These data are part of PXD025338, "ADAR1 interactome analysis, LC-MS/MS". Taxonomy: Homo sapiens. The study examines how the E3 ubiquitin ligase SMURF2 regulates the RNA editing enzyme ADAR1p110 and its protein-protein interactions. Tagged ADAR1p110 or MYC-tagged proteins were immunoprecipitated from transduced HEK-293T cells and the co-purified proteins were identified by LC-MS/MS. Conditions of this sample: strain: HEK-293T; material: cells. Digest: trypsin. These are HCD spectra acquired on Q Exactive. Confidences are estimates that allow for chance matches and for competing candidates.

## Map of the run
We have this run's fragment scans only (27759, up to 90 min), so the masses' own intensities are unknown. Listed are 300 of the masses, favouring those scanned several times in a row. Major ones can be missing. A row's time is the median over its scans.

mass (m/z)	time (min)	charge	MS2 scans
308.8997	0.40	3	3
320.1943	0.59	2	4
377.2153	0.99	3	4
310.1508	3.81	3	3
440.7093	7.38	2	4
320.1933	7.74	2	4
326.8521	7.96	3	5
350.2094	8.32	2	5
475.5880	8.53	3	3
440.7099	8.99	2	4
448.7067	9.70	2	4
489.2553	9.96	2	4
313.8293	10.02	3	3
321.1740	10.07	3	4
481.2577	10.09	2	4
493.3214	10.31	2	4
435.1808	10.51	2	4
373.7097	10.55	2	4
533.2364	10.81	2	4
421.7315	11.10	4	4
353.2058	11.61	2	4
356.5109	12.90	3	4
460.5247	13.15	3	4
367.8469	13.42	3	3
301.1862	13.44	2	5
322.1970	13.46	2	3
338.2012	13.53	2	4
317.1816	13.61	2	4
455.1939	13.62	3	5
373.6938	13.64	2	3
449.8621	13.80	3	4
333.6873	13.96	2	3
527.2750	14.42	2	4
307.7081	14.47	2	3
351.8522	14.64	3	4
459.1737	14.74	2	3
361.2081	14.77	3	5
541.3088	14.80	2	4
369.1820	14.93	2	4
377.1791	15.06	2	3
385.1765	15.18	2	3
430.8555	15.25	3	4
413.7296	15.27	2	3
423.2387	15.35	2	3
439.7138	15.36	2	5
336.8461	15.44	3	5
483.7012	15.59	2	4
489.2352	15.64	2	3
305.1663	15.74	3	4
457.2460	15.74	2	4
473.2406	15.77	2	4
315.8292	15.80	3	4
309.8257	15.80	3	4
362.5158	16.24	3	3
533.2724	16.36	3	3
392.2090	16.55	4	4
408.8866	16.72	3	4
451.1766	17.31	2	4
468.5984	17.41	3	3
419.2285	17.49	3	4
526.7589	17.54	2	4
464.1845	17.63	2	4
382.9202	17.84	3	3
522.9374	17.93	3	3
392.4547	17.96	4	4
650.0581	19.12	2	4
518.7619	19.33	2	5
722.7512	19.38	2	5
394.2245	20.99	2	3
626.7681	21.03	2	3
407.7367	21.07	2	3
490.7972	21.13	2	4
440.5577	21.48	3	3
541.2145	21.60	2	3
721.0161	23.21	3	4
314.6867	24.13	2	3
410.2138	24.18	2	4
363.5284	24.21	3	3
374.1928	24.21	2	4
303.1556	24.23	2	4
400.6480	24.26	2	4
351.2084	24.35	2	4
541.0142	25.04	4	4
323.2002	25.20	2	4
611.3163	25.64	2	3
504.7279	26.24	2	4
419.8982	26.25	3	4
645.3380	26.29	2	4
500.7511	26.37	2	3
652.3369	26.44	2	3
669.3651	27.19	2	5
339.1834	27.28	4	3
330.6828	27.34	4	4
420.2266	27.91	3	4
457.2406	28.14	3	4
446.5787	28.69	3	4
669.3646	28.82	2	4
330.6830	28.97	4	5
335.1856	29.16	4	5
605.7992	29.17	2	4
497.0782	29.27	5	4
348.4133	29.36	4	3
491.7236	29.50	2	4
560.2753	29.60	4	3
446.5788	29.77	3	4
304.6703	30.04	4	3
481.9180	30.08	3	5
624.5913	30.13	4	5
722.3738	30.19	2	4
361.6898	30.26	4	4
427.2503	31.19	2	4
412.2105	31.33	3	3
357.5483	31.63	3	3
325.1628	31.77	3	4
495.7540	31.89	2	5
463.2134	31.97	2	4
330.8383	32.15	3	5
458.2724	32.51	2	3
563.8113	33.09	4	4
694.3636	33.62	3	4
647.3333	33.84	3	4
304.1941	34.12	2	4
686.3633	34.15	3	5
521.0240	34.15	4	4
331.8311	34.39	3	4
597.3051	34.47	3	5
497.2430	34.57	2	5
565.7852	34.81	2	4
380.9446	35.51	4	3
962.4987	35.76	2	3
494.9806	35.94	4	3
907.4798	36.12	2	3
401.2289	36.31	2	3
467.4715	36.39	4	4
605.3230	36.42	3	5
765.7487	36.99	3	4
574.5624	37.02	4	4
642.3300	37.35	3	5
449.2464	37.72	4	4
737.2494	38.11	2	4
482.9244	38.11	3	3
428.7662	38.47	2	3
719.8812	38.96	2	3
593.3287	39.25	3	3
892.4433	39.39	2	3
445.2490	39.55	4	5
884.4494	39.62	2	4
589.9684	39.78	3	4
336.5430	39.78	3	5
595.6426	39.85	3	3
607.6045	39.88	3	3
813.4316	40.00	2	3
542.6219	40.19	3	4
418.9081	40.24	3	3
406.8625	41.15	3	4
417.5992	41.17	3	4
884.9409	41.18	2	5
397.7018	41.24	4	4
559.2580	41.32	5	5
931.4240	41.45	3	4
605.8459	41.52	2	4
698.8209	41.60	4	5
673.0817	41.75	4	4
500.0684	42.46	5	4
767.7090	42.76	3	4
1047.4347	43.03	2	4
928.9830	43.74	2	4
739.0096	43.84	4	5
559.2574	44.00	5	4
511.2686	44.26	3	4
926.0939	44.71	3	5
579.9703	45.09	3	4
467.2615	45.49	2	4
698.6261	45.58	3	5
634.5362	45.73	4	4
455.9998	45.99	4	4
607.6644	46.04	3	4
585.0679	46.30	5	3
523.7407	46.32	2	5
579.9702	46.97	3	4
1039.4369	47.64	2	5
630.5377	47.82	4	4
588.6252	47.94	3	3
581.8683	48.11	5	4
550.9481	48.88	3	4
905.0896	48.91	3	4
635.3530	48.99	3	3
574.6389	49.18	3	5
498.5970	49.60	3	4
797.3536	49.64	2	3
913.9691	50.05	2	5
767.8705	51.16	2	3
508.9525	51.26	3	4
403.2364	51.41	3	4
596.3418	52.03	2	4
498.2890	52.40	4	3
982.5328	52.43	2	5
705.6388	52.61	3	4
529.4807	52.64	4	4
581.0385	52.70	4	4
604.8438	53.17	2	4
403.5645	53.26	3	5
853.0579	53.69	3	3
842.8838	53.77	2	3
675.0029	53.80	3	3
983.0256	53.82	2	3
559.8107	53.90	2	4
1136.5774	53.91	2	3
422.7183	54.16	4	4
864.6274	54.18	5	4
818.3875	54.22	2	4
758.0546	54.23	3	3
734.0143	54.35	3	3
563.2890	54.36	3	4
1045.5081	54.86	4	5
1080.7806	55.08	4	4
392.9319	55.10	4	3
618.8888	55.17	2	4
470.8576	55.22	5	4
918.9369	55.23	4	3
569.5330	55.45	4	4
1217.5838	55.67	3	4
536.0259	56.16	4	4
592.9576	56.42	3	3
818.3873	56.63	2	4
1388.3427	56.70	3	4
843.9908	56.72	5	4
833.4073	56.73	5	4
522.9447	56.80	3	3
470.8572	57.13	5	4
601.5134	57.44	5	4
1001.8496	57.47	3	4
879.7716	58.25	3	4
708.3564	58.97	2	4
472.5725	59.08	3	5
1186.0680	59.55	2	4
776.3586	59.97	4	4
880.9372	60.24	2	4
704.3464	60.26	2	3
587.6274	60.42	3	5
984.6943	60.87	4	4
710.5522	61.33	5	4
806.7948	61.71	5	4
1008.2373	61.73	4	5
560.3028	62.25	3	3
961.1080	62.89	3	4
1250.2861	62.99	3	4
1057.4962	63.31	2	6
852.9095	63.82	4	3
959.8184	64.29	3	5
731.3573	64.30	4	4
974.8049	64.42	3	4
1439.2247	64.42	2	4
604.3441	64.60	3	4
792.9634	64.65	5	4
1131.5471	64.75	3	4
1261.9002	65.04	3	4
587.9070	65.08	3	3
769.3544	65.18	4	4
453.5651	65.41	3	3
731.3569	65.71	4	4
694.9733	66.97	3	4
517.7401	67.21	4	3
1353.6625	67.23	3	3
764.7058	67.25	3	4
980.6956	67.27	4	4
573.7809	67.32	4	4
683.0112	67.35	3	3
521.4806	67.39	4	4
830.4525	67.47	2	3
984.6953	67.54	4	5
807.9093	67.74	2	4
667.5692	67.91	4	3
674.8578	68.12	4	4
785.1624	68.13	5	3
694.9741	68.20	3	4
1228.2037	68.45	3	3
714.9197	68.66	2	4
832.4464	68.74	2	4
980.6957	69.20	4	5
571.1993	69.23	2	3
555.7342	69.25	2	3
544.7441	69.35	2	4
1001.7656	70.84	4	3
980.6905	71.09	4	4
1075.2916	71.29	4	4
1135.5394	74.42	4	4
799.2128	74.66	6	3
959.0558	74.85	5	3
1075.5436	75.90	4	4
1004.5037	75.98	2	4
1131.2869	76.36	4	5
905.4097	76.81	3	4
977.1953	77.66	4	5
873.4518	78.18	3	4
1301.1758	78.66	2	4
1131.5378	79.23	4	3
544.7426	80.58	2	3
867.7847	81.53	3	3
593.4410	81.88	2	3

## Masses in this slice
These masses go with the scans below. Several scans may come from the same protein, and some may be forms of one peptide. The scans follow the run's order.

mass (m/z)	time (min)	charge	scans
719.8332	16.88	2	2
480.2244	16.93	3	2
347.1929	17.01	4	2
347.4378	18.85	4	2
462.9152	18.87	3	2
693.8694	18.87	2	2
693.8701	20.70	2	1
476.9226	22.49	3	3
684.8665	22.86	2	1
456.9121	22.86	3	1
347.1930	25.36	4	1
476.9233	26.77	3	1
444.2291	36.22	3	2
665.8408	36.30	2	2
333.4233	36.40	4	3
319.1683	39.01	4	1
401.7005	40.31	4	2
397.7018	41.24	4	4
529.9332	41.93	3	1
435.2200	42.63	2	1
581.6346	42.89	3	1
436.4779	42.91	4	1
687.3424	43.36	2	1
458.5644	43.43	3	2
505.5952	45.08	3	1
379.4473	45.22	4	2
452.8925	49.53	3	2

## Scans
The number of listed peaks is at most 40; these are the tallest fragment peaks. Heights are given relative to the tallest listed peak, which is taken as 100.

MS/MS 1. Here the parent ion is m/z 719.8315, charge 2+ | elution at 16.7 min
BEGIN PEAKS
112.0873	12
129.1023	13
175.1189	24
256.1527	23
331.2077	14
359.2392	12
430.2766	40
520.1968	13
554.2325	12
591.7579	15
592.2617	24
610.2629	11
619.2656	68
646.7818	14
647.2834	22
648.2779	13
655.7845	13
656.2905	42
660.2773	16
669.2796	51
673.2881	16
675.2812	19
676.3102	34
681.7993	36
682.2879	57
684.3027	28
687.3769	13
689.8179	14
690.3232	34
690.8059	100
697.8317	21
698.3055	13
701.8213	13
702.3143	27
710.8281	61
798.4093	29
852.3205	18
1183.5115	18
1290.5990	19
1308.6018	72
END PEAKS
Interpreted peaks: 175.12 = y1 +R; 359.24 = y3 +AL; 430.28 = y4 +A; 687.38 = y7 +AAD; 591.76 = y11 2+; 655.78 = y12 2+ +Q; 646.78 = y12-H2O 2+; 710.83 = parent-H2O 2+; 112.09 = imm(R-NH3); 647.28 = y12-H2O 2+ isotope
Call: KQGKQEAADAALR + an iron(III) ion in place of three protons (+52.911 Da) (site open), leaning, 75%; else another sequence or form, doubtful, 25%
Source protein: Double-stranded RNA-specific adenosine deaminase (ADAR, P55265), if the peptide is right

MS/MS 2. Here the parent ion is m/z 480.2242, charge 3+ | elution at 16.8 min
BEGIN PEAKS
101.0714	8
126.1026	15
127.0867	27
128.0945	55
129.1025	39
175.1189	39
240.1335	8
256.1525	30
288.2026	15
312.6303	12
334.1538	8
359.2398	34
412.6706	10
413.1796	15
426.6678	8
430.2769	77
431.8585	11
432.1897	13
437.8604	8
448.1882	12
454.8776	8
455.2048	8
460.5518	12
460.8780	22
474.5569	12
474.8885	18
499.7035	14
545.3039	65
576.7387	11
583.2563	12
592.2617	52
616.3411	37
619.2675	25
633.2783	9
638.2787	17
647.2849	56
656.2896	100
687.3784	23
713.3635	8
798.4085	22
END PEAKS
Interpreted peaks: 175.12 = y1 +R; 288.20 = y2 +L; 359.24 = y3 +A; 430.28 = y4 +A; 545.30 = y5 +D; 616.34 = y6 +A; 687.38 = y7 +A; 240.13 = b2-NH3; 101.07 = imm(Q)
Call: KQGKQEAADAALR, carrying an iron(III) ion in place of three protons (+52.911 Da) at an undetermined site, fairly confident, 90%
Source protein: Double-stranded RNA-specific adenosine deaminase (ADAR, P55265)

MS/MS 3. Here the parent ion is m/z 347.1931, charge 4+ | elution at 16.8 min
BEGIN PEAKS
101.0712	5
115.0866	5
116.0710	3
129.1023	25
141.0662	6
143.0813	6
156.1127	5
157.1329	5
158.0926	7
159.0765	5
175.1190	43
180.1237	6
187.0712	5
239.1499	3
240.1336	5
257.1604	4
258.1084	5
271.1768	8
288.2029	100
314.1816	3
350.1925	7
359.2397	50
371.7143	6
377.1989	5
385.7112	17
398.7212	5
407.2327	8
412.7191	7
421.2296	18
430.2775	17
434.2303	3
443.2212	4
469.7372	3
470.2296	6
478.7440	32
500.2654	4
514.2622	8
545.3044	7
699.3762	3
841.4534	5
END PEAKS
Compared with scan 2, this peptide measures about 52.91 Da lighter. Recurring here: that scan's y1, y2, y3, y4 and y5.
Interpreted peaks: 175.12 = y1 +R; 288.20 = y2 +L; 359.24 = y3 +A; 180.12 = y3 2+; 430.28 = y4 +A; 545.30 = y5 +D; 377.20 = y11 3+; 257.16 = b2 +KQ; 314.18 = b3 +G; 699.38 = b6 +KQE; 350.19 = b6 2+; 385.71 = b7 2+ +A; 841.45 = b8 +A; 421.23 = b8 2+; 478.74 = b9 2+ +D; 514.26 = b10 2+ +A; 158.09 = y1-NH3; 271.18 = y2-NH3; 239.15 = b2-H2O; 240.13 = b2-NH3; 412.72 = b8-NH3 2+; 469.74 = b9-H2O 2+; 470.23 = b9-NH3 2+; 115.09 = int AA-CO; 143.08 = int AA; 159.08 = int AD-CO; 187.07 = int AD; 258.11 = int QE; 443.22 = int GKQE; 101.07 = imm(Q)
Call: KQGKQEAADAALR, confident, 99%
Source protein: Double-stranded RNA-specific adenosine deaminase (ADAR, P55265)

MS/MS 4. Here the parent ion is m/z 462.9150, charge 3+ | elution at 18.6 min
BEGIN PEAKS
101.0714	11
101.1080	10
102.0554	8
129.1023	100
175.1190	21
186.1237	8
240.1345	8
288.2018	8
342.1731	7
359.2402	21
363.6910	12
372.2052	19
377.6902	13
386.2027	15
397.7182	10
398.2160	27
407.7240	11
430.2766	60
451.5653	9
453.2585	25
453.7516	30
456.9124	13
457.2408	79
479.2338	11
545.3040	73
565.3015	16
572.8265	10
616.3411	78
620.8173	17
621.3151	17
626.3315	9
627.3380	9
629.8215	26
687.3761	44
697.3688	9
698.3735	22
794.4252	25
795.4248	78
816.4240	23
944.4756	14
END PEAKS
Against scan 3, the neutral mass is about 0.98 Da heavier. Recurring here: scan 3's y1, y2, y3, y4 and y5. Shifted by that mass, divided by the ion's charge: scan 3's b7 2+ to 386.20, b9 2+ to 479.23.
Interpreted peaks: 175.12 = y1 +R; 288.20 = y2 +L; 359.24 = y3 +A; 430.28 = y4 +A; 545.30 = y5 +D; 616.34 = y6 +A; 687.38 = y7 +A; 816.42 = y8 +E; 944.48 = y9 +Q; 565.30 = y11 2+ +GK; 629.82 = y12 2+ +Q[Deamidated]; 386.20 = b7 2+; 479.23 = b9 2+ +AD; 620.82 = y12-H2O 2+; 621.32 = y12-NH3 2+; 240.13 = b2-H2O; 342.17 = b6-NH3 2+; 377.69 = b7-NH3 2+; 101.11 = a1; 456.91 = parent-H2O 3+; 457.24 = parent-NH3 3+; 186.12 = int GK; 101.07 = imm(Q); 102.06 = imm(E)
Call: KQ[Deamidated]GKQEAADAALR, confident, 98%
Source protein: Double-stranded RNA-specific adenosine deaminase (ADAR, P55265)

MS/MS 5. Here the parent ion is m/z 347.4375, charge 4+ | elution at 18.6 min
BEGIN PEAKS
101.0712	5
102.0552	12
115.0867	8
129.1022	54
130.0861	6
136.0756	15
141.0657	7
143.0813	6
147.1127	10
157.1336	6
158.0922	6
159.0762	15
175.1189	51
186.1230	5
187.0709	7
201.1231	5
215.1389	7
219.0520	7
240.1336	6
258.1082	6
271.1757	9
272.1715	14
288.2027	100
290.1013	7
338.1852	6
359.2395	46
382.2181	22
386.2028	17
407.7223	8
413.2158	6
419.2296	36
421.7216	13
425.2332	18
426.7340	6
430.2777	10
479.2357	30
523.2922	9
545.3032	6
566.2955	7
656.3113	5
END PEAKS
The same neutral mass as scan 4, at another charge and at about the same time. A modification may sit on another residue here, which would move the fragments between the two sites. The peaks in common include scan 4's b7 2+, b9 2+, y1, y2, y3, y4 and y5.
Interpreted peaks: 175.12 = y1 +R; 288.20 = y2 +L; 359.24 = y3 +A; 430.28 = y4 +A; 545.30 = y5 +D; 386.20 = b7 2+; 421.72 = b8 2+ +A; 479.24 = b9 2+ +D; 158.09 = y1-NH3; 271.18 = y2-NH3; 240.13 = b2-NH3; 115.09 = int AA-CO; 143.08 = int AA; 159.08 = int AD-CO; 186.12 = int GK; 187.07 = int AD; 258.11 = int AAD; 101.07 = imm(Q); 102.06 = imm(E)
Call: KQGKQ[Deamidated]EAADAALR, tentative, 55%; else KQ[Deamidated]GKQEAADAALR, doubtful, 35%
Source protein: Double-stranded RNA-specific adenosine deaminase (ADAR, P55265)

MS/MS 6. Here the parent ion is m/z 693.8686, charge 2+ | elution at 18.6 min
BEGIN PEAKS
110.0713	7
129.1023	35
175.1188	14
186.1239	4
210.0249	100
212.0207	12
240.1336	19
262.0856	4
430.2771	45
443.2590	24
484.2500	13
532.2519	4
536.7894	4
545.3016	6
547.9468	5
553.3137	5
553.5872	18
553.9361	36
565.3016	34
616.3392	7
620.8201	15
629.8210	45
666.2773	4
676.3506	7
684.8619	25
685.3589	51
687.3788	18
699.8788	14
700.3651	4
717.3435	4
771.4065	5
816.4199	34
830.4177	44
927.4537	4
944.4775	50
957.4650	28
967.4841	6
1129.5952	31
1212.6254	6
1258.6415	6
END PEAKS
The same neutral mass as scan 4, in a different charge state and at about the same time. Shared peaks include scan 4's y4, y5, y6, y7, y8, y9, y11 2+ and y12 2+.
Interpreted peaks: 175.12 = y1 +R; 430.28 = y4 +AAL; 545.30 = y5 +D; 616.34 = y6 +A; 687.38 = y7 +A; 816.42 = y8 +E; 944.48 = y9 +Q; 536.79 = y10 2+ +K; 1129.60 = y11 +G; 565.30 = y11 2+; 1258.64 = y12 +Q[Deamidated]; 629.82 = y12 2+; 443.26 = b4; 700.37 = b6 +QE; 771.41 = b7 +A; 957.47 = b9 +AD; 1212.63 = b12 +AAL; 927.45 = y9-NH3; 620.82 = y12-H2O 2+; 240.13 = b2-H2O; 553.31 = b5-H2O; 684.86 = parent-H2O 2+; 685.36 = parent-NH3 2+; 186.12 = int GK
Call: KQ[Deamidated]GKQEAADAALR, confident, 99%
Source protein: Double-stranded RNA-specific adenosine deaminase (ADAR, P55265)

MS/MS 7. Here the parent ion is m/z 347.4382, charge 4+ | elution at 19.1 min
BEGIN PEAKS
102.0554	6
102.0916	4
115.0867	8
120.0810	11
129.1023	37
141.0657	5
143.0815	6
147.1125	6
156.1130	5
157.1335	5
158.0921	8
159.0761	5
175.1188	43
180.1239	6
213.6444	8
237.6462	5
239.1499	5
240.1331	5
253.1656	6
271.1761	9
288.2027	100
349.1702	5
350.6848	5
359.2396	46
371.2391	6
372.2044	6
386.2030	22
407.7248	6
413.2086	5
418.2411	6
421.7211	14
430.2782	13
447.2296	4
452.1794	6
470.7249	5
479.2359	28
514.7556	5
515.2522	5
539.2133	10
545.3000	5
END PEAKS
The same neutral mass as scan 4, in a different charge state. A modification may sit on another residue here, which would move the fragments between the two sites. Shared peaks include that scan's b7 2+, b9 2+, y1, y2, y3, y4 and y5.
Interpreted peaks: 175.12 = y1 +R; 288.20 = y2 +L; 359.24 = y3 +A; 180.12 = y3 2+; 430.28 = y4 +A; 545.30 = y5 +D; 350.68 = b6 2+; 386.20 = b7 2+ +A; 421.72 = b8 2+ +A; 479.24 = b9 2+ +D; 514.76 = b10 2+ +A; 158.09 = y1-NH3; 271.18 = y2-NH3; 239.15 = b2-H2O; 240.13 = b2-NH3; 120.08 = b2-H2O 2+; 413.21 = b8-NH3 2+; 470.72 = b9-NH3 2+; 115.09 = int AA-CO; 143.08 = int AA; 102.06 = imm(E); 515.25 = b10 2+ isotope
Call: KQGKQ[Deamidated]EAADAALR, leaning, 70%; else KQ[Deamidated]GKQEAADAALR, doubtful, 25%
Source protein: Double-stranded RNA-specific adenosine deaminase (ADAR, P55265)

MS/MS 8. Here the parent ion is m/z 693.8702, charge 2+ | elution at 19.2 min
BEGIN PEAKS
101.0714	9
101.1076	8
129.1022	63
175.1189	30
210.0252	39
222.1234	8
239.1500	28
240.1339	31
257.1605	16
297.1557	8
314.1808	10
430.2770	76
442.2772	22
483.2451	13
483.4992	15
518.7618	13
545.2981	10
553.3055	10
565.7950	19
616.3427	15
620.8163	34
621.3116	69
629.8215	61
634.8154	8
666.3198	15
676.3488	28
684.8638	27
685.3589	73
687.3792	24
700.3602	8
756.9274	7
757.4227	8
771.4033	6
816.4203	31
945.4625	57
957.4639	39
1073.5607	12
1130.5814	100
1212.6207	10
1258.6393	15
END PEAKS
The same neutral mass as scan 4, in a different charge state. A modification may sit on another residue here, which would move the fragments between the two sites. Shared peaks include that scan's y1, y4, y5, y6, y7, y8 and y12 2+.
Interpreted peaks: 175.12 = y1 +R; 430.28 = y4 +AAL; 545.30 = y5 +D; 616.34 = y6 +A; 687.38 = y7 +A; 816.42 = y8 +E; 945.46 = y9 +Q[Deamidated]; 1073.56 = y10 +K; 1130.58 = y11 +G; 565.80 = y11 2+; 1258.64 = y12 +Q; 629.82 = y12 2+; 257.16 = b2 +KQ; 314.18 = b3 +G; 442.28 = b4 +K; 700.36 = b6 +Q[Deamidated]E; 771.40 = b7 +A; 957.46 = b9 +AD; 1212.62 = b12 +AAL; 620.82 = y12-H2O 2+; 621.31 = y12-NH3 2+; 239.15 = b2-H2O; 240.13 = b2-NH3; 297.16 = b3-NH3; 553.31 = b5-H2O; 101.11 = a1; 684.86 = parent-H2O 2+; 685.36 = parent-NH3 2+; 101.07 = imm(Q)
Call: KQGKQ[Deamidated]EAADAALR, confident, 99%
Source protein: Double-stranded RNA-specific adenosine deaminase (ADAR, P55265)

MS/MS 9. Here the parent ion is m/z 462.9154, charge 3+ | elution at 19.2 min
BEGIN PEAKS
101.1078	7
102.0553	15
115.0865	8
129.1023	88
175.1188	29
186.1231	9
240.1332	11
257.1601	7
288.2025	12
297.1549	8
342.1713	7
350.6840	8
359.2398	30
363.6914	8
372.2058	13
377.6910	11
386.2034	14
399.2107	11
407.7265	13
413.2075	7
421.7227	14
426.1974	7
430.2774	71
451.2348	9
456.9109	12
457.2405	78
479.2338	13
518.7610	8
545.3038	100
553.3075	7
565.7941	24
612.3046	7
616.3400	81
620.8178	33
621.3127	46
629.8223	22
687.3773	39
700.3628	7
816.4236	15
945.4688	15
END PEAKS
Same precursor as scan 4. A modification may sit on another residue here, which would move the fragments between the two sites. Shared peaks include scan 4's y2, y3, y4, y5, y6, y7, y8 and y12 2+.
Interpreted peaks: 175.12 = y1 +R; 288.20 = y2 +L; 359.24 = y3 +A; 430.28 = y4 +A; 545.30 = y5 +D; 616.34 = y6 +A; 687.38 = y7 +A; 816.42 = y8 +E; 945.47 = y9 +Q[Deamidated]; 565.79 = y11 2+ +GK; 629.82 = y12 2+ +Q; 257.16 = b2 +KQ; 700.36 = b6; 350.68 = b6 2+; 386.20 = b7 2+ +A; 421.72 = b8 2+ +A; 479.23 = b9 2+ +D; 620.82 = y12-H2O 2+; 621.31 = y12-NH3 2+; 240.13 = b2-NH3; 297.15 = b3-NH3; 553.31 = b5-H2O; 342.17 = b6-NH3 2+; 377.69 = b7-NH3 2+; 413.21 = b8-NH3 2+; 101.11 = a1; 456.91 = parent-H2O 3+; 457.24 = parent-NH3 3+; 186.12 = int GK; 102.06 = imm(E)
Call: KQGKQ[Deamidated]EAADAALR, confident, 99%
Source protein: Double-stranded RNA-specific adenosine deaminase (ADAR, P55265)

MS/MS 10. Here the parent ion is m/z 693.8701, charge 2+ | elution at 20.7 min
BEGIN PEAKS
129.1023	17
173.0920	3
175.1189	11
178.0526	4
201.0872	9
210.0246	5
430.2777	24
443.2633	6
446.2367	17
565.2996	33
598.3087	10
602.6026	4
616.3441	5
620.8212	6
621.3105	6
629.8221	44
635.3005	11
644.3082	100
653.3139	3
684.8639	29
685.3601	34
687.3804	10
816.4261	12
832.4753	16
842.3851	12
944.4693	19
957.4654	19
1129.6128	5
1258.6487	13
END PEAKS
The same precursor as scan 8, but 2 min later. A modification may sit on another residue here, which would move the fragments between the two sites. Shared peaks include scan 8's b9, y1, y4, y6, y7, y8, y12 and y12 2+.
Interpreted peaks: 175.12 = y1 +R; 430.28 = y4 +AAL; 616.34 = y6 +AD; 687.38 = y7 +A; 816.43 = y8 +E; 944.47 = y9 +Q; 1129.61 = y11 +GK; 565.30 = y11 2+; 1258.65 = y12 +Q[Deamidated]; 629.82 = y12 2+; 443.26 = b4; 957.47 = b9; 620.82 = y12-H2O 2+; 621.31 = y12-NH3 2+; 598.31 = b12-NH3 2+; 684.86 = parent-H2O 2+; 685.36 = parent-NH3 2+; 173.09 = int EA-CO; 201.09 = int EA
Call: KQ[Deamidated]GKQEAADAALR, confident, 99%
Source protein: Double-stranded RNA-specific adenosine deaminase (ADAR, P55265)

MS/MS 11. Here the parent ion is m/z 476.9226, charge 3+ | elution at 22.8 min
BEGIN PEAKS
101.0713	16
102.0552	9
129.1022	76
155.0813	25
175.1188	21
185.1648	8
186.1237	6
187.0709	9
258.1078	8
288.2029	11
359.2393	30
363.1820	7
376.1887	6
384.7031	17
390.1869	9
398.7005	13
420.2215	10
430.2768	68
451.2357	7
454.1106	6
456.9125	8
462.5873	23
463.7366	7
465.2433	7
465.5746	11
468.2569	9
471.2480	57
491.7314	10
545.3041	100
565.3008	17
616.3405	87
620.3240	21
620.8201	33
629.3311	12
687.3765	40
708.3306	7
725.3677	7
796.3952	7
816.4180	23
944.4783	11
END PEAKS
Relative to scan 3, the neutral mass is about 43.00 Da heavier. The peaks in common include that scan's y1, y2, y3, y4 and y5.
Interpreted peaks: 175.12 = y1 +R; 288.20 = y2 +L; 359.24 = y3 +A; 430.28 = y4 +A; 545.30 = y5 +D; 616.34 = y6 +A; 687.38 = y7 +A; 816.42 = y8 +E; 944.48 = y9 +Q; 565.30 = y11 2+ +GK; 629.33 = y12 2+ +Q; 463.74 = y9-H2O 2+; 620.32 = y12-H2O 2+; 620.82 = y12-NH3 2+; 468.26 = b4-NH3; 363.18 = b6-NH3 2+; 796.40 = b7-NH3; 398.70 = b7-NH3 2+; 491.73 = b9-NH3 2+; 471.25 = parent-NH3 3+; 186.12 = int GK; 187.07 = int AD; 258.11 = int QE; 101.07 = imm(Q); 102.06 = imm(E)
Call: [Carbamyl]-KQGKQEAADAALR, tentative, 60%; else K[Carbamyl]QGKQEAADAALR, doubtful, 25%; else another sequence or form, doubtful, 15%
Source protein: Double-stranded RNA-specific adenosine deaminase (ADAR, P55265)

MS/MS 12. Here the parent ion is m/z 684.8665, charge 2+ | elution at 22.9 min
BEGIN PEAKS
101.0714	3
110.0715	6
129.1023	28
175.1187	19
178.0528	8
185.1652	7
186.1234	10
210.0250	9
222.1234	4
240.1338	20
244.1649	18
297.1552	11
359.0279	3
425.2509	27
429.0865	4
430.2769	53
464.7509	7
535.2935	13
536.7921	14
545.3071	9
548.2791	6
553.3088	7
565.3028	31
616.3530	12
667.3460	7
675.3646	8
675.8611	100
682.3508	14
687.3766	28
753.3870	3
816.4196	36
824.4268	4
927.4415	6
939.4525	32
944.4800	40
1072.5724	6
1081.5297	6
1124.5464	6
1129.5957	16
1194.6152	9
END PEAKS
Against scan 3, this peptide measures about 17.02 Da lighter. Shared peaks include scan 3's y1, y4 and y5. Moved by the same mass: scan 3's b2 to 240.13, b3 to 297.16, b6 to 682.35, b8 to 824.43.
Interpreted peaks: 175.12 = y1 +R; 430.28 = y4 +AAL; 545.31 = y5 +D; 687.38 = y7 +AA; 816.42 = y8 +E; 944.48 = y9 +Q; 1072.57 = y10 +K; 536.79 = y10 2+; 1129.60 = y11 +G; 565.30 = y11 2+; 240.13 = b2 +KQ[Ammonia-loss]; 297.16 = b3 +G; 425.25 = b4 +K; 553.31 = b5 +Q; 682.35 = b6 +E; 753.39 = b7 +A; 824.43 = b8 +A; 939.45 = b9 +D; 1081.53 = b11 +AA; 1194.62 = b12 +L; 222.12 = b2-H2O; 535.29 = b5-H2O; 675.86 = parent-H2O 2+; 186.12 = int GK; 101.07 = imm(Q)
Call: KQ[Ammonia-loss]GKQEAADAALR, leaning, 75%; else another sequence or form, doubtful, 25%
Source protein: Double-stranded RNA-specific adenosine deaminase (ADAR, P55265), if the peptide is right

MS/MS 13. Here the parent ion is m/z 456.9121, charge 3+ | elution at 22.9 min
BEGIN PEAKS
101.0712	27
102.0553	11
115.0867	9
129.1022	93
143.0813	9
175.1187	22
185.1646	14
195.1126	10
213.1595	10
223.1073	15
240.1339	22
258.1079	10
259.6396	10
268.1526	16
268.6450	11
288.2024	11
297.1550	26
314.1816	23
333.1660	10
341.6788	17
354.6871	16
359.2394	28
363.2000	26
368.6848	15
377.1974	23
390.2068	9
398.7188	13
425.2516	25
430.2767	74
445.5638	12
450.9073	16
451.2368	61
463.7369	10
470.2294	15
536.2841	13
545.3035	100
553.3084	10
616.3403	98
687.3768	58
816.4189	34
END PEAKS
Compared with scan 3, the neutral mass is about 17.03 Da lighter. Shared peaks include that scan's y1, y2, y3, y4 and y5. Moved by the same mass, divided by the ion's charge: that scan's b2 to 240.13, b3 to 297.16, b6 2+ to 341.68, b7 2+ to 377.20, b9 2+ to 470.23.
Interpreted peaks: 175.12 = y1 +R; 288.20 = y2 +L; 359.24 = y3 +A; 430.28 = y4 +A; 545.30 = y5 +D; 616.34 = y6 +A; 687.38 = y7 +A; 816.42 = y8 +E; 240.13 = b2 +KQ[Ammonia-loss]; 297.16 = b3 +G; 425.25 = b4 +K; 553.31 = b5 +Q; 341.68 = b6 2+ +E; 377.20 = b7 2+ +A; 470.23 = b9 2+ +AD; 463.74 = y9-H2O 2+; 223.11 = b2-NH3; 536.28 = b5-NH3; 268.15 = b5-H2O 2+; 268.65 = b5-NH3 2+; 333.17 = b6-NH3 2+; 368.68 = b7-NH3 2+; 450.91 = parent-H2O 3+; 451.24 = parent-NH3 3+; 115.09 = int AA-CO; 143.08 = int AA; 258.11 = int QE; 314.18 = int GKQ; 101.07 = imm(Q); 102.06 = imm(E)
Call: KQ[Ammonia-loss]GKQEAADAALR, leaning, 65%; else KQGKQ[Ammonia-loss]EAADAALR, doubtful, 10%; else another sequence or form, doubtful, 25%
Source protein: Double-stranded RNA-specific adenosine deaminase (ADAR, P55265), if the peptide is right

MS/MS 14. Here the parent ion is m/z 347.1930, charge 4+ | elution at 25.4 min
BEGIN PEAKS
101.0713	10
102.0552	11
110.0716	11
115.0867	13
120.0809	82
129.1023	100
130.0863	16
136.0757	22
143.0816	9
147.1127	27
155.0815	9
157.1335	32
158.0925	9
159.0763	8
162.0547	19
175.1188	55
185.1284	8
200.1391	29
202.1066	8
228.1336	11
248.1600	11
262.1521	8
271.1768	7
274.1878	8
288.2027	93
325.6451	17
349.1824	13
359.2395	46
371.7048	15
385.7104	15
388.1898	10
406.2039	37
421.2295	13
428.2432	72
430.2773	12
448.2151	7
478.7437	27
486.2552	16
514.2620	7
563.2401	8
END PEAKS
The same precursor as scan 3, but 9 min later. Recurring here: that scan's b7 2+, b8 2+, b9 2+, b10 2+, y1, y2, y3 and y4.
Interpreted peaks: 175.12 = y1 +R; 288.20 = y2 +L; 359.24 = y3 +A; 430.28 = y4 +A; 385.71 = b7 2+; 421.23 = b8 2+ +A; 478.74 = b9 2+ +D; 514.26 = b10 2+ +A; 158.09 = y1-NH3; 271.18 = y2-NH3; 120.08 = b2-H2O 2+; 101.07 = imm(Q); 102.06 = imm(E)
Call: KQGKQEAADAALR, confident, 99%
Source protein: Double-stranded RNA-specific adenosine deaminase (ADAR, P55265)

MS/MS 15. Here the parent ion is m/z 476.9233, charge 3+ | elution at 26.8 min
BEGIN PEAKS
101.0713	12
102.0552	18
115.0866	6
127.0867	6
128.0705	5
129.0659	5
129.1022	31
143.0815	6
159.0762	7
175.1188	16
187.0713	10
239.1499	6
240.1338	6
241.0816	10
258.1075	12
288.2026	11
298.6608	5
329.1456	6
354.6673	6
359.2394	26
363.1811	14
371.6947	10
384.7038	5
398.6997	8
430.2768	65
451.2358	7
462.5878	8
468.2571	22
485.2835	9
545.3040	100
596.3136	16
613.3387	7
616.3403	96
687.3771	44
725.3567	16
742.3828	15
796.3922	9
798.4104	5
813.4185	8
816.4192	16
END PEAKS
Relative to scan 3, this peptide measures about 43.00 Da heavier. Recurring here: that scan's y1, y2, y3, y4 and y5. Moved by the same mass, divided by the ion's charge: that scan's b6 to 742.38, b6 2+ to 371.69.
Interpreted peaks: 175.12 = y1 +R; 288.20 = y2 +L; 359.24 = y3 +A; 430.28 = y4 +A; 545.30 = y5 +D; 616.34 = y6 +A; 687.38 = y7 +A; 816.42 = y8 +E; 485.28 = b4; 613.34 = b5 +Q; 742.38 = b6 +E; 371.69 = b6 2+; 813.42 = b7 +A; 798.41 = y8-H2O; 239.15 = b2-H2O; 240.13 = b2-NH3; 468.26 = b4-NH3; 596.31 = b5-NH3; 298.66 = b5-NH3 2+; 725.36 = b6-NH3; 363.18 = b6-NH3 2+; 796.39 = b7-NH3; 398.70 = b7-NH3 2+; 115.09 = int AA-CO; 143.08 = int AA; 159.08 = int AD-CO; 187.07 = int AD; 258.11 = int QE; 329.15 = int QEA; 101.07 = imm(Q); 102.06 = imm(E)
Call: KQGK[Carbamyl]QEAADAALR, fairly confident, 90%
Source protein: Double-stranded RNA-specific adenosine deaminase (ADAR, P55265)

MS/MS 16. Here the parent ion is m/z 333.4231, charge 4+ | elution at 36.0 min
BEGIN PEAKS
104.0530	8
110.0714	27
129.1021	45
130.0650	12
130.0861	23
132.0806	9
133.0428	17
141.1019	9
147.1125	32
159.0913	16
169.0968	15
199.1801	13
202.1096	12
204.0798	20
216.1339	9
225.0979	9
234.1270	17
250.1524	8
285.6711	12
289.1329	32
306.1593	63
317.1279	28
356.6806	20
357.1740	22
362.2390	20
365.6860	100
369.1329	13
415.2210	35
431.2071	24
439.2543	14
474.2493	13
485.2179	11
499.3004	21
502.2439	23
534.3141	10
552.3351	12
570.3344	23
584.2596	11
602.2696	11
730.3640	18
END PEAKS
Interpreted peaks: 147.11 = y1 +K; 362.24 = y3 +SK; 499.30 = y4 +H; 250.15 = y4 2+; 570.33 = y5 +A; 285.67 = y5 2+; 730.36 = y6 +C[Carbamidomethyl]; 365.69 = y6 2+; 415.22 = y7 2+ +V; 431.21 = b3 +WFP; 502.24 = b4 +A; 485.22 = b8 2+; 129.10 = y1-H2O; 130.09 = y1-NH3; 356.68 = y6-H2O 2+; 357.17 = y6-NH3 2+; 306.16 = a2; 474.25 = a4; 141.10 = int PA-CO; 169.10 = int PA; 216.13 = int SK; 225.10 = int HS; 369.13 = int C[Carbamidomethyl]AH; 110.07 = imm(H); 133.04 = imm(C(cam)); 159.09 = imm(W)
Call: WFPAVC[Carbamidomethyl]AHSKK, confident, 99%
Source protein: Double-stranded RNA-specific adenosine deaminase (ADAR, P55265)

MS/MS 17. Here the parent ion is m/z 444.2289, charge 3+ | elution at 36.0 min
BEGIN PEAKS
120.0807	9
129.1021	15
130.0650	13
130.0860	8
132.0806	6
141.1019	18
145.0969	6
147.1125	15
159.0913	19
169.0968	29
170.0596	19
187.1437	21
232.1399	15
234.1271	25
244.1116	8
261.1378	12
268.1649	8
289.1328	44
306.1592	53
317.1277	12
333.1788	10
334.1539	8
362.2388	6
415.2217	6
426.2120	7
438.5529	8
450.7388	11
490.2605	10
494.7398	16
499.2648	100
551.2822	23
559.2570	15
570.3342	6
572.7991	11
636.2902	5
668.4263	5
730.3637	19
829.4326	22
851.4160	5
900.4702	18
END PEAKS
The same neutral mass as scan 16, at another charge and at about the same time. Recurring here: scan 16's y1, y3, y5, y6 and y7 2+.
Interpreted peaks: 147.11 = y1 +K; 362.24 = y3 +SK; 570.33 = y5 +AH; 730.36 = y6 +C[Carbamidomethyl]; 829.43 = y7 +V; 415.22 = y7 2+; 900.47 = y8 +A; 450.74 = y8 2+; 499.26 = y9 2+ +P; 333.18 = y9 3+; 572.80 = y10 2+ +F; 334.15 = b2 +WF; 129.10 = y1-H2O; 130.09 = y1-NH3; 490.26 = y9-H2O 2+; 306.16 = a2; 438.55 = parent-NH3 3+; 141.10 = int PA-CO; 169.10 = int PA; 268.16 = int PAV; 636.29 = int PAVC[Carbamidomethyl]AH; 120.08 = imm(F); 159.09 = imm(W)
Call: WFPAVC[Carbamidomethyl]AHSKK, confident, 99%
Source protein: Double-stranded RNA-specific adenosine deaminase (ADAR, P55265)

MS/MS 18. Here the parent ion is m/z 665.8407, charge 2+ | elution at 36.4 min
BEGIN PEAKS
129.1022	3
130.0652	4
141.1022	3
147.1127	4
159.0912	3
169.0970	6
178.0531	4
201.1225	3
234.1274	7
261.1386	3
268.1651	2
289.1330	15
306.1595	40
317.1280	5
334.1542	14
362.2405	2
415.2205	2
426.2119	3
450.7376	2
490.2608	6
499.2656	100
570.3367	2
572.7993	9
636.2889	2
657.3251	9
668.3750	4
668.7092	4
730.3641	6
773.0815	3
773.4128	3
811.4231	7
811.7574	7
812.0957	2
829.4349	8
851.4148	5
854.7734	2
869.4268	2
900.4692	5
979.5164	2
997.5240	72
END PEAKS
The same neutral mass as scan 17, at another charge and at about the same time. The peaks in common include scan 17's y5, y6, y7, y7 2+, y8, y8 2+, y9 2+ and y10 2+.
Interpreted peaks: 147.11 = y1 +K; 362.24 = y3 +SK; 570.34 = y5 +AH; 730.36 = y6 +C[Carbamidomethyl]; 829.43 = y7 +V; 415.22 = y7 2+; 900.47 = y8 +A; 450.74 = y8 2+; 997.52 = y9 +P; 499.27 = y9 2+; 572.80 = y10 2+ +F; 334.15 = b2 +WF; 129.10 = y1-H2O; 811.42 = y7-H2O; 979.52 = y9-H2O; 490.26 = y9-H2O 2+; 306.16 = a2; 657.33 = parent-NH3 2+; 141.10 = int PA-CO; 169.10 = int PA; 268.17 = int PAV; 636.29 = int PAVC[Carbamidomethyl]AH; 159.09 = imm(W)
Call: WFPAVC[Carbamidomethyl]AHSKK, confident, 99%
Source protein: Double-stranded RNA-specific adenosine deaminase (ADAR, P55265)

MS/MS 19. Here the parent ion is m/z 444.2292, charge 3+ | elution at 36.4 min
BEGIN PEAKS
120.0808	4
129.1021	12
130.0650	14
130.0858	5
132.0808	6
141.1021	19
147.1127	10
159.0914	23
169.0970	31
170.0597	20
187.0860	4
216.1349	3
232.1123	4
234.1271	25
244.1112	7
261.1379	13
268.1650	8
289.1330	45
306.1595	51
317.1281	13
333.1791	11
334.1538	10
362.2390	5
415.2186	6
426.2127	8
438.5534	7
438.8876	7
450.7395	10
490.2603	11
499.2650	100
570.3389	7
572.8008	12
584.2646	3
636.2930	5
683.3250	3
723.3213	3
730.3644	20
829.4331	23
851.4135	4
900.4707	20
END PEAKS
The same precursor as scan 17 and at about the same time. The peaks in common include scan 17's y6, y7, y7 2+, y8, y8 2+, y9 2+, y9 3+ and y10 2+.
Interpreted peaks: 147.11 = y1 +K; 362.24 = y3 +SK; 570.34 = y5 +AH; 730.36 = y6 +C[Carbamidomethyl]; 829.43 = y7 +V; 415.22 = y7 2+; 900.47 = y8 +A; 450.74 = y8 2+; 499.27 = y9 2+ +P; 333.18 = y9 3+; 572.80 = y10 2+ +F; 334.15 = b2 +WF; 129.10 = y1-H2O; 130.09 = y1-NH3; 490.26 = y9-H2O 2+; 306.16 = a2; 438.55 = parent-NH3 3+; 141.10 = int PA-CO; 169.10 = int PA; 216.13 = int SK; 268.17 = int PAV; 636.29 = int PAVC[Carbamidomethyl]AH; 120.08 = imm(F); 159.09 = imm(W); 438.89 = parent-NH3 3+ isotope
Call: WFPAVC[Carbamidomethyl]AHSKK, confident, 99%
Source protein: Double-stranded RNA-specific adenosine deaminase (ADAR, P55265)

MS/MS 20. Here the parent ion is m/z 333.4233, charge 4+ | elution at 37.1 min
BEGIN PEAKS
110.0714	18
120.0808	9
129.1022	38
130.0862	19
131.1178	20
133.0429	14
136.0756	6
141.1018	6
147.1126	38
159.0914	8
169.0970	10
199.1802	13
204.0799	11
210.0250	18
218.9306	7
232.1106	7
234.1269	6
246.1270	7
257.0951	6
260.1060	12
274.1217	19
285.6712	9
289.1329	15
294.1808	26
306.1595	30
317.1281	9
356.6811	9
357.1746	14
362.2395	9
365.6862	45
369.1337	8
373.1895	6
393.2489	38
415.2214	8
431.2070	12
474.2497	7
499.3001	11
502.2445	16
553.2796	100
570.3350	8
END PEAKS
Same neutral mass as scan 17, at another charge. Recurring here: that scan's y1, y3, y5 and y7 2+.
Interpreted peaks: 147.11 = y1 +K; 362.24 = y3 +SK; 499.30 = y4 +H; 570.34 = y5 +A; 285.67 = y5 2+; 365.69 = y6 2+ +C[Carbamidomethyl]; 415.22 = y7 2+ +V; 431.21 = b3 +WFP; 502.24 = b4 +A; 129.10 = y1-H2O; 130.09 = y1-NH3; 356.68 = y6-H2O 2+; 357.17 = y6-NH3 2+; 306.16 = a2; 474.25 = a4; 369.13 = int C[Carbamidomethyl]AH; 110.07 = imm(H); 120.08 = imm(F); 133.04 = imm(C(cam)); 159.09 = imm(W)
Call: WFPAVC[Carbamidomethyl]AHSKK, confident, 99%
Source protein: Double-stranded RNA-specific adenosine deaminase (ADAR, P55265)

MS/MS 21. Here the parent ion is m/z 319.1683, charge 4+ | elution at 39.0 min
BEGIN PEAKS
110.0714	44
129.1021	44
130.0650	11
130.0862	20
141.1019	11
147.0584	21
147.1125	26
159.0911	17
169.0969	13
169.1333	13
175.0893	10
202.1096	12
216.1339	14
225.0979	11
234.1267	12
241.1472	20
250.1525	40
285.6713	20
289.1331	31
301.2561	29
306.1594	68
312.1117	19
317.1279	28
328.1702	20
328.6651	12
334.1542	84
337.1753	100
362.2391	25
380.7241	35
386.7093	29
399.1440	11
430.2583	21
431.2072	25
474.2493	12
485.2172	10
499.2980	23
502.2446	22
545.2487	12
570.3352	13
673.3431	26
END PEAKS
Compared with scan 16, the neutral mass is about 57.02 Da lighter. Recurring here: scan 16's b3, b4, y1, y3, y4, y4 2+, y5 and y5 2+. Shifted by that mass, divided by the ion's charge: that scan's y6 to 673.34, y6 2+ to 337.18, y7 2+ to 386.71.
Interpreted peaks: 147.11 = y1 +K; 362.24 = y3 +SK; 499.30 = y4 +H; 250.15 = y4 2+; 570.34 = y5 +A; 285.67 = y5 2+; 673.34 = y6 +C; 337.18 = y6 2+; 386.71 = y7 2+ +V; 334.15 = b2 +WF; 431.21 = b3 +P; 502.24 = b4 +A; 129.10 = y1-H2O; 130.09 = y1-NH3; 241.15 = y4-H2O 2+; 328.17 = y6-H2O 2+; 328.67 = y6-NH3 2+; 306.16 = a2; 474.25 = a4; 141.10 = int PA-CO; 169.10 = int PA; 216.13 = int SK; 225.10 = int HS; 312.11 = int CAH; 399.14 = int CAHS; 110.07 = imm(H); 159.09 = imm(W)
Call: WFPAVCAHSKK, confident, 99%
Source protein: Double-stranded RNA-specific adenosine deaminase (ADAR, P55265)

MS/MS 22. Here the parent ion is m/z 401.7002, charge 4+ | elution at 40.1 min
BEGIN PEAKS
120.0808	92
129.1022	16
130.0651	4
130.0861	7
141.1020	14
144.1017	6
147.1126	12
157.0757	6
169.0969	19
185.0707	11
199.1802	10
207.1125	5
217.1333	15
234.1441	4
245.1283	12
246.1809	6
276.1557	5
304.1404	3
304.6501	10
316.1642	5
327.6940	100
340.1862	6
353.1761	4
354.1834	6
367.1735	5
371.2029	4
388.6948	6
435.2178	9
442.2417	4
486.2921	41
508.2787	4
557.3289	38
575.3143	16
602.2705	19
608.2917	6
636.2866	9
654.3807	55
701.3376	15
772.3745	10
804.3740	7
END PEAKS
Interpreted peaks: 147.11 = y1 +K; 234.14 = y2 +S; 371.20 = y3 +H; 442.24 = y4 +A; 602.27 = y5 +C[Carbamidomethyl]; 701.34 = y6 +V; 772.37 = y7 +A; 435.22 = y8 2+ +P; 130.09 = y1-NH3; 608.29 = b11-H2O 2+; 129.10 = a2; 316.16 = int FPA; 636.29 = int PAVC[Carbamidomethyl]AH; 120.08 = imm(F)
Call: VGGRW[Dioxidation]FPAVC[Carbamidomethyl]AHSK, leaning, 80%; else another sequence or form, doubtful, 20%
Source protein: Double-stranded RNA-specific adenosine deaminase (ADAR, P55265), if the peptide is right

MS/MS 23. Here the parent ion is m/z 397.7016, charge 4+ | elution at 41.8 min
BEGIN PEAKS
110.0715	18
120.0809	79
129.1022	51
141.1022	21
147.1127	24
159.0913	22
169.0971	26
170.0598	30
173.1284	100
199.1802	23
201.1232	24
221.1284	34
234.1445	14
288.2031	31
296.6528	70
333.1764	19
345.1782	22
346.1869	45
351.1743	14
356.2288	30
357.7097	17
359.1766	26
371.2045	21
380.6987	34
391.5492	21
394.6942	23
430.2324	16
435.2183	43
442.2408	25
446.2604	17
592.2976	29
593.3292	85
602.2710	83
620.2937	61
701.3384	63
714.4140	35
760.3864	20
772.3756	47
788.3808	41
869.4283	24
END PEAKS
Interpreted peaks: 147.11 = y1 +K; 234.14 = y2 +S; 371.20 = y3 +H; 442.24 = y4 +A; 602.27 = y5 +C[Carbamidomethyl]; 701.34 = y6 +V; 351.17 = y6 2+; 772.38 = y7 +A; 869.43 = y8 +P; 435.22 = y8 2+; 129.10 = a2; 110.07 = imm(H); 120.08 = imm(F); 159.09 = imm(W)
Call: VGGRW[Oxidation]FPAVC[Carbamidomethyl]AHSK, leaning, 70%; else another sequence or form, doubtful, 30%
Source protein: Double-stranded RNA-specific adenosine deaminase (ADAR, P55265), if the peptide is right

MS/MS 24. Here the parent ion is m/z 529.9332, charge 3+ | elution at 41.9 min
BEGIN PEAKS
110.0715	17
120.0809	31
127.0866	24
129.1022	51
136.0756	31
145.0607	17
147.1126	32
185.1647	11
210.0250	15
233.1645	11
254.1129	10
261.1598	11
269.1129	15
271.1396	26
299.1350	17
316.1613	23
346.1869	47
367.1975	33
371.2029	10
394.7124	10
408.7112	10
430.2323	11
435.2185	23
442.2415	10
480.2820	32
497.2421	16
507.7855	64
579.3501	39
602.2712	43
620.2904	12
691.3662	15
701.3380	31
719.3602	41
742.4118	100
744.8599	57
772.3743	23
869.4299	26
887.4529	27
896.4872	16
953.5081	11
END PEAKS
Interpreted peaks: 147.11 = y1 +K; 371.20 = y3 +HS; 442.24 = y4 +A; 602.27 = y5 +C[Carbamidomethyl]; 701.34 = y6 +V; 772.37 = y7 +A; 869.43 = y8 +P; 435.22 = y8 2+; 744.86 = y13 2+; 719.36 = b6; 408.71 = b7 2+ +P; 887.45 = b8 +A; 129.10 = a2; 691.37 = a6; 110.07 = imm(H); 120.08 = imm(F)
Call: VGGRW[Oxidation]FPAVC[Carbamidomethyl]AHSK, leaning, 70%; else another sequence or form, doubtful, 30%
Source protein: Double-stranded RNA-specific adenosine deaminase (ADAR, P55265), if the peptide is right

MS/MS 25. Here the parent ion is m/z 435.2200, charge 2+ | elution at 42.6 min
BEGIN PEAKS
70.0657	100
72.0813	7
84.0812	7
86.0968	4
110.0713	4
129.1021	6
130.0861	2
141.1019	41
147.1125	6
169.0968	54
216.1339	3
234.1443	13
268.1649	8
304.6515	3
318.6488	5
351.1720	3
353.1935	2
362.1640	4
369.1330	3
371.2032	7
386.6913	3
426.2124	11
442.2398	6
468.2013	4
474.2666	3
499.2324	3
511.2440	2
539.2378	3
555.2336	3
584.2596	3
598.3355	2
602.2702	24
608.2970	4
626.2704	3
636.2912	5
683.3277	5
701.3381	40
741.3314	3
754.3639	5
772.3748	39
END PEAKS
Interpreted peaks: 147.11 = y1 +K; 234.14 = y2 +S; 371.20 = y3 +H; 442.24 = y4 +A; 602.27 = y5 +C[Carbamidomethyl]; 701.34 = y6 +V; 351.17 = y6 2+; 772.37 = y7 +A; 386.69 = y7 2+; 169.10 = b2 +PA; 268.16 = b3 +V; 499.23 = b5 +C[Carbamidomethyl]A; 636.29 = b6 +H; 318.65 = b6 2+; 362.16 = b7 2+ +S; 129.10 = y1-H2O; 130.09 = y1-NH3; 216.13 = y2-H2O; 353.19 = y3-H2O; 584.26 = y5-H2O; 683.33 = y6-H2O; 754.36 = y7-H2O; 141.10 = a2; 608.30 = a6; 426.21 = parent-H2O 2+; 369.13 = int C[Carbamidomethyl]AH; 468.20 = int VC[Carbamidomethyl]AH; 70.07 = imm(P); 72.08 = imm(V); 84.08 = imm(K-NH3); 110.07 = imm(H)
Call: PAVC[Carbamidomethyl]AHSK, confident, 99%
Source protein: Double-stranded RNA-specific adenosine deaminase (ADAR, P55265)

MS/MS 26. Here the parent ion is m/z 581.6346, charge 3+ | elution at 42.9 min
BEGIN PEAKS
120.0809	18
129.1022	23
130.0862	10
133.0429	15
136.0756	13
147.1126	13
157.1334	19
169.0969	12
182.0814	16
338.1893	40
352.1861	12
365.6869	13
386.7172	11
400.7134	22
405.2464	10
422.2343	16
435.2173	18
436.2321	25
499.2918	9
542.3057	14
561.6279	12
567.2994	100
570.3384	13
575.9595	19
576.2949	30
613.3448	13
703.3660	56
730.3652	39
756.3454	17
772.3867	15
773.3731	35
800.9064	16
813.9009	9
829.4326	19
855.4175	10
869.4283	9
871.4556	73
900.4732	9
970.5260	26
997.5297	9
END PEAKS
Interpreted peaks: 147.11 = y1 +K; 405.25 = y3 +SK[Carbamyl]; 542.31 = y4 +H; 613.34 = y5 +A; 773.37 = y6 +C[Carbamidomethyl]; 703.37 = b6; 352.19 = b6 2+; 400.71 = b7 2+ +P; 871.46 = b8 +A; 436.23 = b8 2+; 970.53 = b9 +V; 130.09 = y1-NH3; 756.35 = y6-NH3; 855.42 = y7-NH3; 813.90 = y14-NH3 2+; 129.10 = a2; 575.96 = parent-NH3 3+; 169.10 = int PA; 120.08 = imm(F); 133.04 = imm(C(cam)); 576.29 = parent-NH3 3+ isotope
Call: VGGRWFPAVC[Carbamidomethyl]AHSK[Carbamyl]K, fairly confident, 85%; else another sequence or form, doubtful, 15%
Source protein: Double-stranded RNA-specific adenosine deaminase (ADAR, P55265)

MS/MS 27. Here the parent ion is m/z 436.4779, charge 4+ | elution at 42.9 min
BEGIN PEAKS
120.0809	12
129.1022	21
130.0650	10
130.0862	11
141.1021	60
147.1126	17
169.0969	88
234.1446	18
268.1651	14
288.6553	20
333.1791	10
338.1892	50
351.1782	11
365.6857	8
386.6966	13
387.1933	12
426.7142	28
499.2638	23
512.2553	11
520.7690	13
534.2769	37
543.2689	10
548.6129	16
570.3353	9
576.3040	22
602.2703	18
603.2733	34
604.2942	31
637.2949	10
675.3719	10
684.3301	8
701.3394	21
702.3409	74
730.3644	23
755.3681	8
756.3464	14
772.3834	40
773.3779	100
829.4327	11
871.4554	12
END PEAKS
Interpreted peaks: no assignments
Call: no peptide assigned

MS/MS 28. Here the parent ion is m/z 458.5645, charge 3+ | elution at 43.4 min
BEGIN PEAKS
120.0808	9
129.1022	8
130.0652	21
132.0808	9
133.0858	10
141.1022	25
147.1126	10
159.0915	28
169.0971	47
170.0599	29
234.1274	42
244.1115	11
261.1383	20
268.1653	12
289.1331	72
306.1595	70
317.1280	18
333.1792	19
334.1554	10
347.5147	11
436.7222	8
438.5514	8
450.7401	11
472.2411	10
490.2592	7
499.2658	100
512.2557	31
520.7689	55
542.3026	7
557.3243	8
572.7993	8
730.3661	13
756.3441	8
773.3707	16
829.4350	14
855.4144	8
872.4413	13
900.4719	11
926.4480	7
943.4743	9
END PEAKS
Relative to scan 18, the neutral mass is about 43.00 Da heavier. Recurring here: that scan's b2 and y1. Moved by the same mass, divided by the ion's charge: that scan's y6 to 773.37, y7 to 872.44, y7 2+ to 436.72, y8 to 943.47, y8 2+ to 472.24.
Interpreted peaks: 147.11 = y1 +K; 542.30 = y4 +HSK[Carbamyl]; 773.37 = y6 +C[Carbamidomethyl]A; 872.44 = y7 +V; 436.72 = y7 2+; 943.47 = y8 +A; 472.24 = y8 2+; 520.77 = y9 2+ +P; 347.51 = y9 3+; 334.16 = b2 +WF; 129.10 = y1-H2O; 756.34 = y6-NH3; 855.41 = y7-NH3; 926.45 = y8-NH3; 512.26 = y9-NH3 2+; 306.16 = a2; 268.17 = int PAV; 120.08 = imm(F); 159.09 = imm(W)
Call: WFPAVC[Carbamidomethyl]AHSK[Carbamyl]K, fairly confident, 90%
Source protein: Double-stranded RNA-specific adenosine deaminase (ADAR, P55265)

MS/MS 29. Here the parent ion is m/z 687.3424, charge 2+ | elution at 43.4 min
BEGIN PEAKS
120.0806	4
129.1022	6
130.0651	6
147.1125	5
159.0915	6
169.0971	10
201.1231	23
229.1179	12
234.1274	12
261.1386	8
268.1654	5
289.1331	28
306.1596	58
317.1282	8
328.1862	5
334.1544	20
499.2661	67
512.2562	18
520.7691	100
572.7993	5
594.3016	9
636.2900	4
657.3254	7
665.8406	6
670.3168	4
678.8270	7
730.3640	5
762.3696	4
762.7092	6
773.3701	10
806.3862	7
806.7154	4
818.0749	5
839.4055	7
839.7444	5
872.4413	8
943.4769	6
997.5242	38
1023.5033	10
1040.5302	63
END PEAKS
The same neutral mass as scan 28, in a different charge state and at about the same time. The peaks in common include scan 28's b2, y1, y6, y7, y8 and y9 2+.
Interpreted peaks: 147.11 = y1 +K; 773.37 = y6; 872.44 = y7 +V; 943.48 = y8 +A; 1040.53 = y9 +P; 520.77 = y9 2+; 594.30 = y10 2+ +F; 334.15 = b2 +WF; 129.10 = y1-H2O; 1023.50 = y9-NH3; 512.26 = y9-NH3 2+; 306.16 = a2; 678.83 = parent-NH3 2+; 169.10 = int PA; 268.17 = int PAV; 636.29 = int PAVC[Carbamidomethyl]AH; 120.08 = imm(F); 159.09 = imm(W)
Call: WFPAVC[Carbamidomethyl]AHSK[Carbamyl]K, leaning, 80%; else another sequence or form, doubtful, 20%
Source protein: Double-stranded RNA-specific adenosine deaminase (ADAR, P55265), if the peptide is right

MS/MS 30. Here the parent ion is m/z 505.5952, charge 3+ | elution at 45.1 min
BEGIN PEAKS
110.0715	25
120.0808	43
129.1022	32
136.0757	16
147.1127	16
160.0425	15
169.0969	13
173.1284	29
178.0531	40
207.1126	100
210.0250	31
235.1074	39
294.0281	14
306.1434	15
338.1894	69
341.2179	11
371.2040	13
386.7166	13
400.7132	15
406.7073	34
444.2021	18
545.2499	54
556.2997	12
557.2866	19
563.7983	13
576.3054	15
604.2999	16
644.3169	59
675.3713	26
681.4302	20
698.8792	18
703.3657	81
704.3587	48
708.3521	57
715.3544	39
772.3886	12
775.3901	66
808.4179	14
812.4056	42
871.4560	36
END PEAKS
Against scan 26, the neutral mass is about 228.12 Da lighter. Shared peaks include scan 26's b6, b7 2+, b8 and y1. Moved by the same mass: scan 26's y6 to 545.25 (y5 here).
Interpreted peaks: 147.11 = y1 +K; 371.20 = y3 +HS; 545.25 = y5 +CA; 644.32 = y6 +V; 715.35 = y7 +A; 812.41 = y8 +P; 406.71 = y8 2+; 708.35 = y13 2+; 556.30 = b5; 703.37 = b6 +F; 400.71 = b7 2+ +P; 871.46 = b8 +A; 129.10 = a2; 675.37 = a6; 169.10 = int PA; 110.07 = imm(H); 120.08 = imm(F)
Call: VGGRWFPAVCAHSK, confident, 99%
Source protein: Double-stranded RNA-specific adenosine deaminase (ADAR, P55265)

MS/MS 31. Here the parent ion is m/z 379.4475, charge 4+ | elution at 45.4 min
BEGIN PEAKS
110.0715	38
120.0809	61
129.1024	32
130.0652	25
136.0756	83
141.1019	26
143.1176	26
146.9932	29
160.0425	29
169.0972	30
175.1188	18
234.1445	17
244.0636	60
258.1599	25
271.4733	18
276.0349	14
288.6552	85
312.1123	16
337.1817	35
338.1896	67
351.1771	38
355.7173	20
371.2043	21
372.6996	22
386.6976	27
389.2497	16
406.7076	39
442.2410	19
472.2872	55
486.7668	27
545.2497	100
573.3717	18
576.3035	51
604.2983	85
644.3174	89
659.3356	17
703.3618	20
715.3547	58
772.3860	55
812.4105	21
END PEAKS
Same neutral mass as scan 30, in a different charge state and at about the same time. Recurring here: scan 30's b6, y3, y5, y6, y7, y8 and y8 2+.
Interpreted peaks: 234.14 = y2 +SK; 371.20 = y3 +H; 442.24 = y4 +A; 545.25 = y5 +C; 644.32 = y6 +V; 715.35 = y7 +A; 812.41 = y8 +P; 406.71 = y8 2+; 271.47 = y8 3+; 703.36 = b6; 129.10 = a2; 312.11 = int CAH; 110.07 = imm(H); 120.08 = imm(F)
Call: VGGRWFPAVCAHSK, confident, 99%
Source protein: Double-stranded RNA-specific adenosine deaminase (ADAR, P55265)

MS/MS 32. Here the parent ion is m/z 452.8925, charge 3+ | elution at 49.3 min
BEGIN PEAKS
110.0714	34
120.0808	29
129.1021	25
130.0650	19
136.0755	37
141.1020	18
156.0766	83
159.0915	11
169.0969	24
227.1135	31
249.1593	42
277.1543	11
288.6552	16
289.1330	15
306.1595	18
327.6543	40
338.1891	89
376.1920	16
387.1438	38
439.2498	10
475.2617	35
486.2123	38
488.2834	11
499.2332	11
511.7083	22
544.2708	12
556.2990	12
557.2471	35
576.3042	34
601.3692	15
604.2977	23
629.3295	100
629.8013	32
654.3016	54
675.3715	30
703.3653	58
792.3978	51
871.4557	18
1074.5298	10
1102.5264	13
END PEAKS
Relative to scan 31, the neutral mass is about 158.11 Da lighter. The peaks in common include scan 31's b6. Moved by the same mass, divided by the ion's charge: scan 31's y5 to 387.14 (y3 here), y6 to 486.21 (y4 here), y7 to 557.25 (y5 here), y8 to 654.30 (y6 here), y8 2+ to 327.65 (y6 2+ here).
Interpreted peaks: 156.08 = y1 +H; 227.11 = y2 +A; 387.14 = y3 +C[Carbamidomethyl]; 486.21 = y4 +V; 557.25 = y5 +A; 654.30 = y6 +P; 327.65 = y6 2+; 556.30 = b5; 703.37 = b6 +F; 871.46 = b8 +PA; 129.10 = a2; 675.37 = a6; 141.10 = int PA-CO; 169.10 = int PA; 499.23 = int PAVC[Carbamidomethyl]A; 110.07 = imm(H); 120.08 = imm(F); 159.09 = imm(W)
Call: VGGRWFPAVC[Carbamidomethyl]AH, confident, 99%
Source protein: Double-stranded RNA-specific adenosine deaminase (ADAR, P55265)

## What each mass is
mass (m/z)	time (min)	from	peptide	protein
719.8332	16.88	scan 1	KQGKQEAADAALR + an iron(III) ion in place of three protons (+52.911 Da) (site open) (uncertain)	ADAR, if the peptide is right
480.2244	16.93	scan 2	KQGKQEAADAALR plus an iron(III) ion in place of three protons (+52.911 Da), site not determined	ADAR
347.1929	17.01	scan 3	KQGKQEAADAALR	ADAR
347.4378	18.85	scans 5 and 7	KQGKQ[Deamidated]EAADAALR (site uncertain)	ADAR
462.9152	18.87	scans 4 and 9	KQGKQ[Deamidated]EAADAALR	ADAR
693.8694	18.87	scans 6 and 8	KQ[Deamidated]GKQEAADAALR	ADAR
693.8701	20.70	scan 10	KQ[Deamidated]GKQEAADAALR	ADAR
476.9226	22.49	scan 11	[Carbamyl]-KQGKQEAADAALR (site uncertain)	ADAR
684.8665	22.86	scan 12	KQ[Ammonia-loss]GKQEAADAALR (uncertain)	ADAR, if the peptide is right
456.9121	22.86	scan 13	KQ[Ammonia-loss]GKQEAADAALR (uncertain)	ADAR, if the peptide is right
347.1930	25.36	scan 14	KQGKQEAADAALR	ADAR
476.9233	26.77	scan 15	KQGK[Carbamyl]QEAADAALR	ADAR
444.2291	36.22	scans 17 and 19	WFPAVC[Carbamidomethyl]AHSKK	ADAR
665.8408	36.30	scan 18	WFPAVC[Carbamidomethyl]AHSKK	ADAR
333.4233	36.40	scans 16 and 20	WFPAVC[Carbamidomethyl]AHSKK	ADAR
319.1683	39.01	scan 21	WFPAVCAHSKK	ADAR
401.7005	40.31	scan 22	VGGRW[Dioxidation]FPAVC[Carbamidomethyl]AHSK (uncertain)	ADAR, if the peptide is right
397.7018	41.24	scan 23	VGGRW[Oxidation]FPAVC[Carbamidomethyl]AHSK (uncertain)	ADAR, if the peptide is right
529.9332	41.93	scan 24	VGGRW[Oxidation]FPAVC[Carbamidomethyl]AHSK (uncertain)	ADAR, if the peptide is right
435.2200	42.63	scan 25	PAVC[Carbamidomethyl]AHSK	ADAR
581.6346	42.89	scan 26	VGGRWFPAVC[Carbamidomethyl]AHSK[Carbamyl]K	ADAR
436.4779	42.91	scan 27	unknown	-
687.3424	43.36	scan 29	WFPAVC[Carbamidomethyl]AHSK[Carbamyl]K (uncertain)	ADAR, if the peptide is right
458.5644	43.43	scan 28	WFPAVC[Carbamidomethyl]AHSK[Carbamyl]K	ADAR
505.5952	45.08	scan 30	VGGRWFPAVCAHSK	ADAR
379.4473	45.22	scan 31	VGGRWFPAVCAHSK	ADAR
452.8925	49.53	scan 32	VGGRWFPAVC[Carbamidomethyl]AH	ADAR

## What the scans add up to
- Scans 2, 3, 4, 5, 6, 7, 8, 9, 10, 11, 14, 15, 16, 17, 18, 19, 20, 21, 25, 26, 28, 30, 31 and 32: 6 peptides of Double-stranded RNA-specific adenosine deaminase (ADAR, P55265). These scans cover residues 764-790 of its 1226 residues. Scans 1, 12, 13, 22, 23, 24 and 29 may belong here too.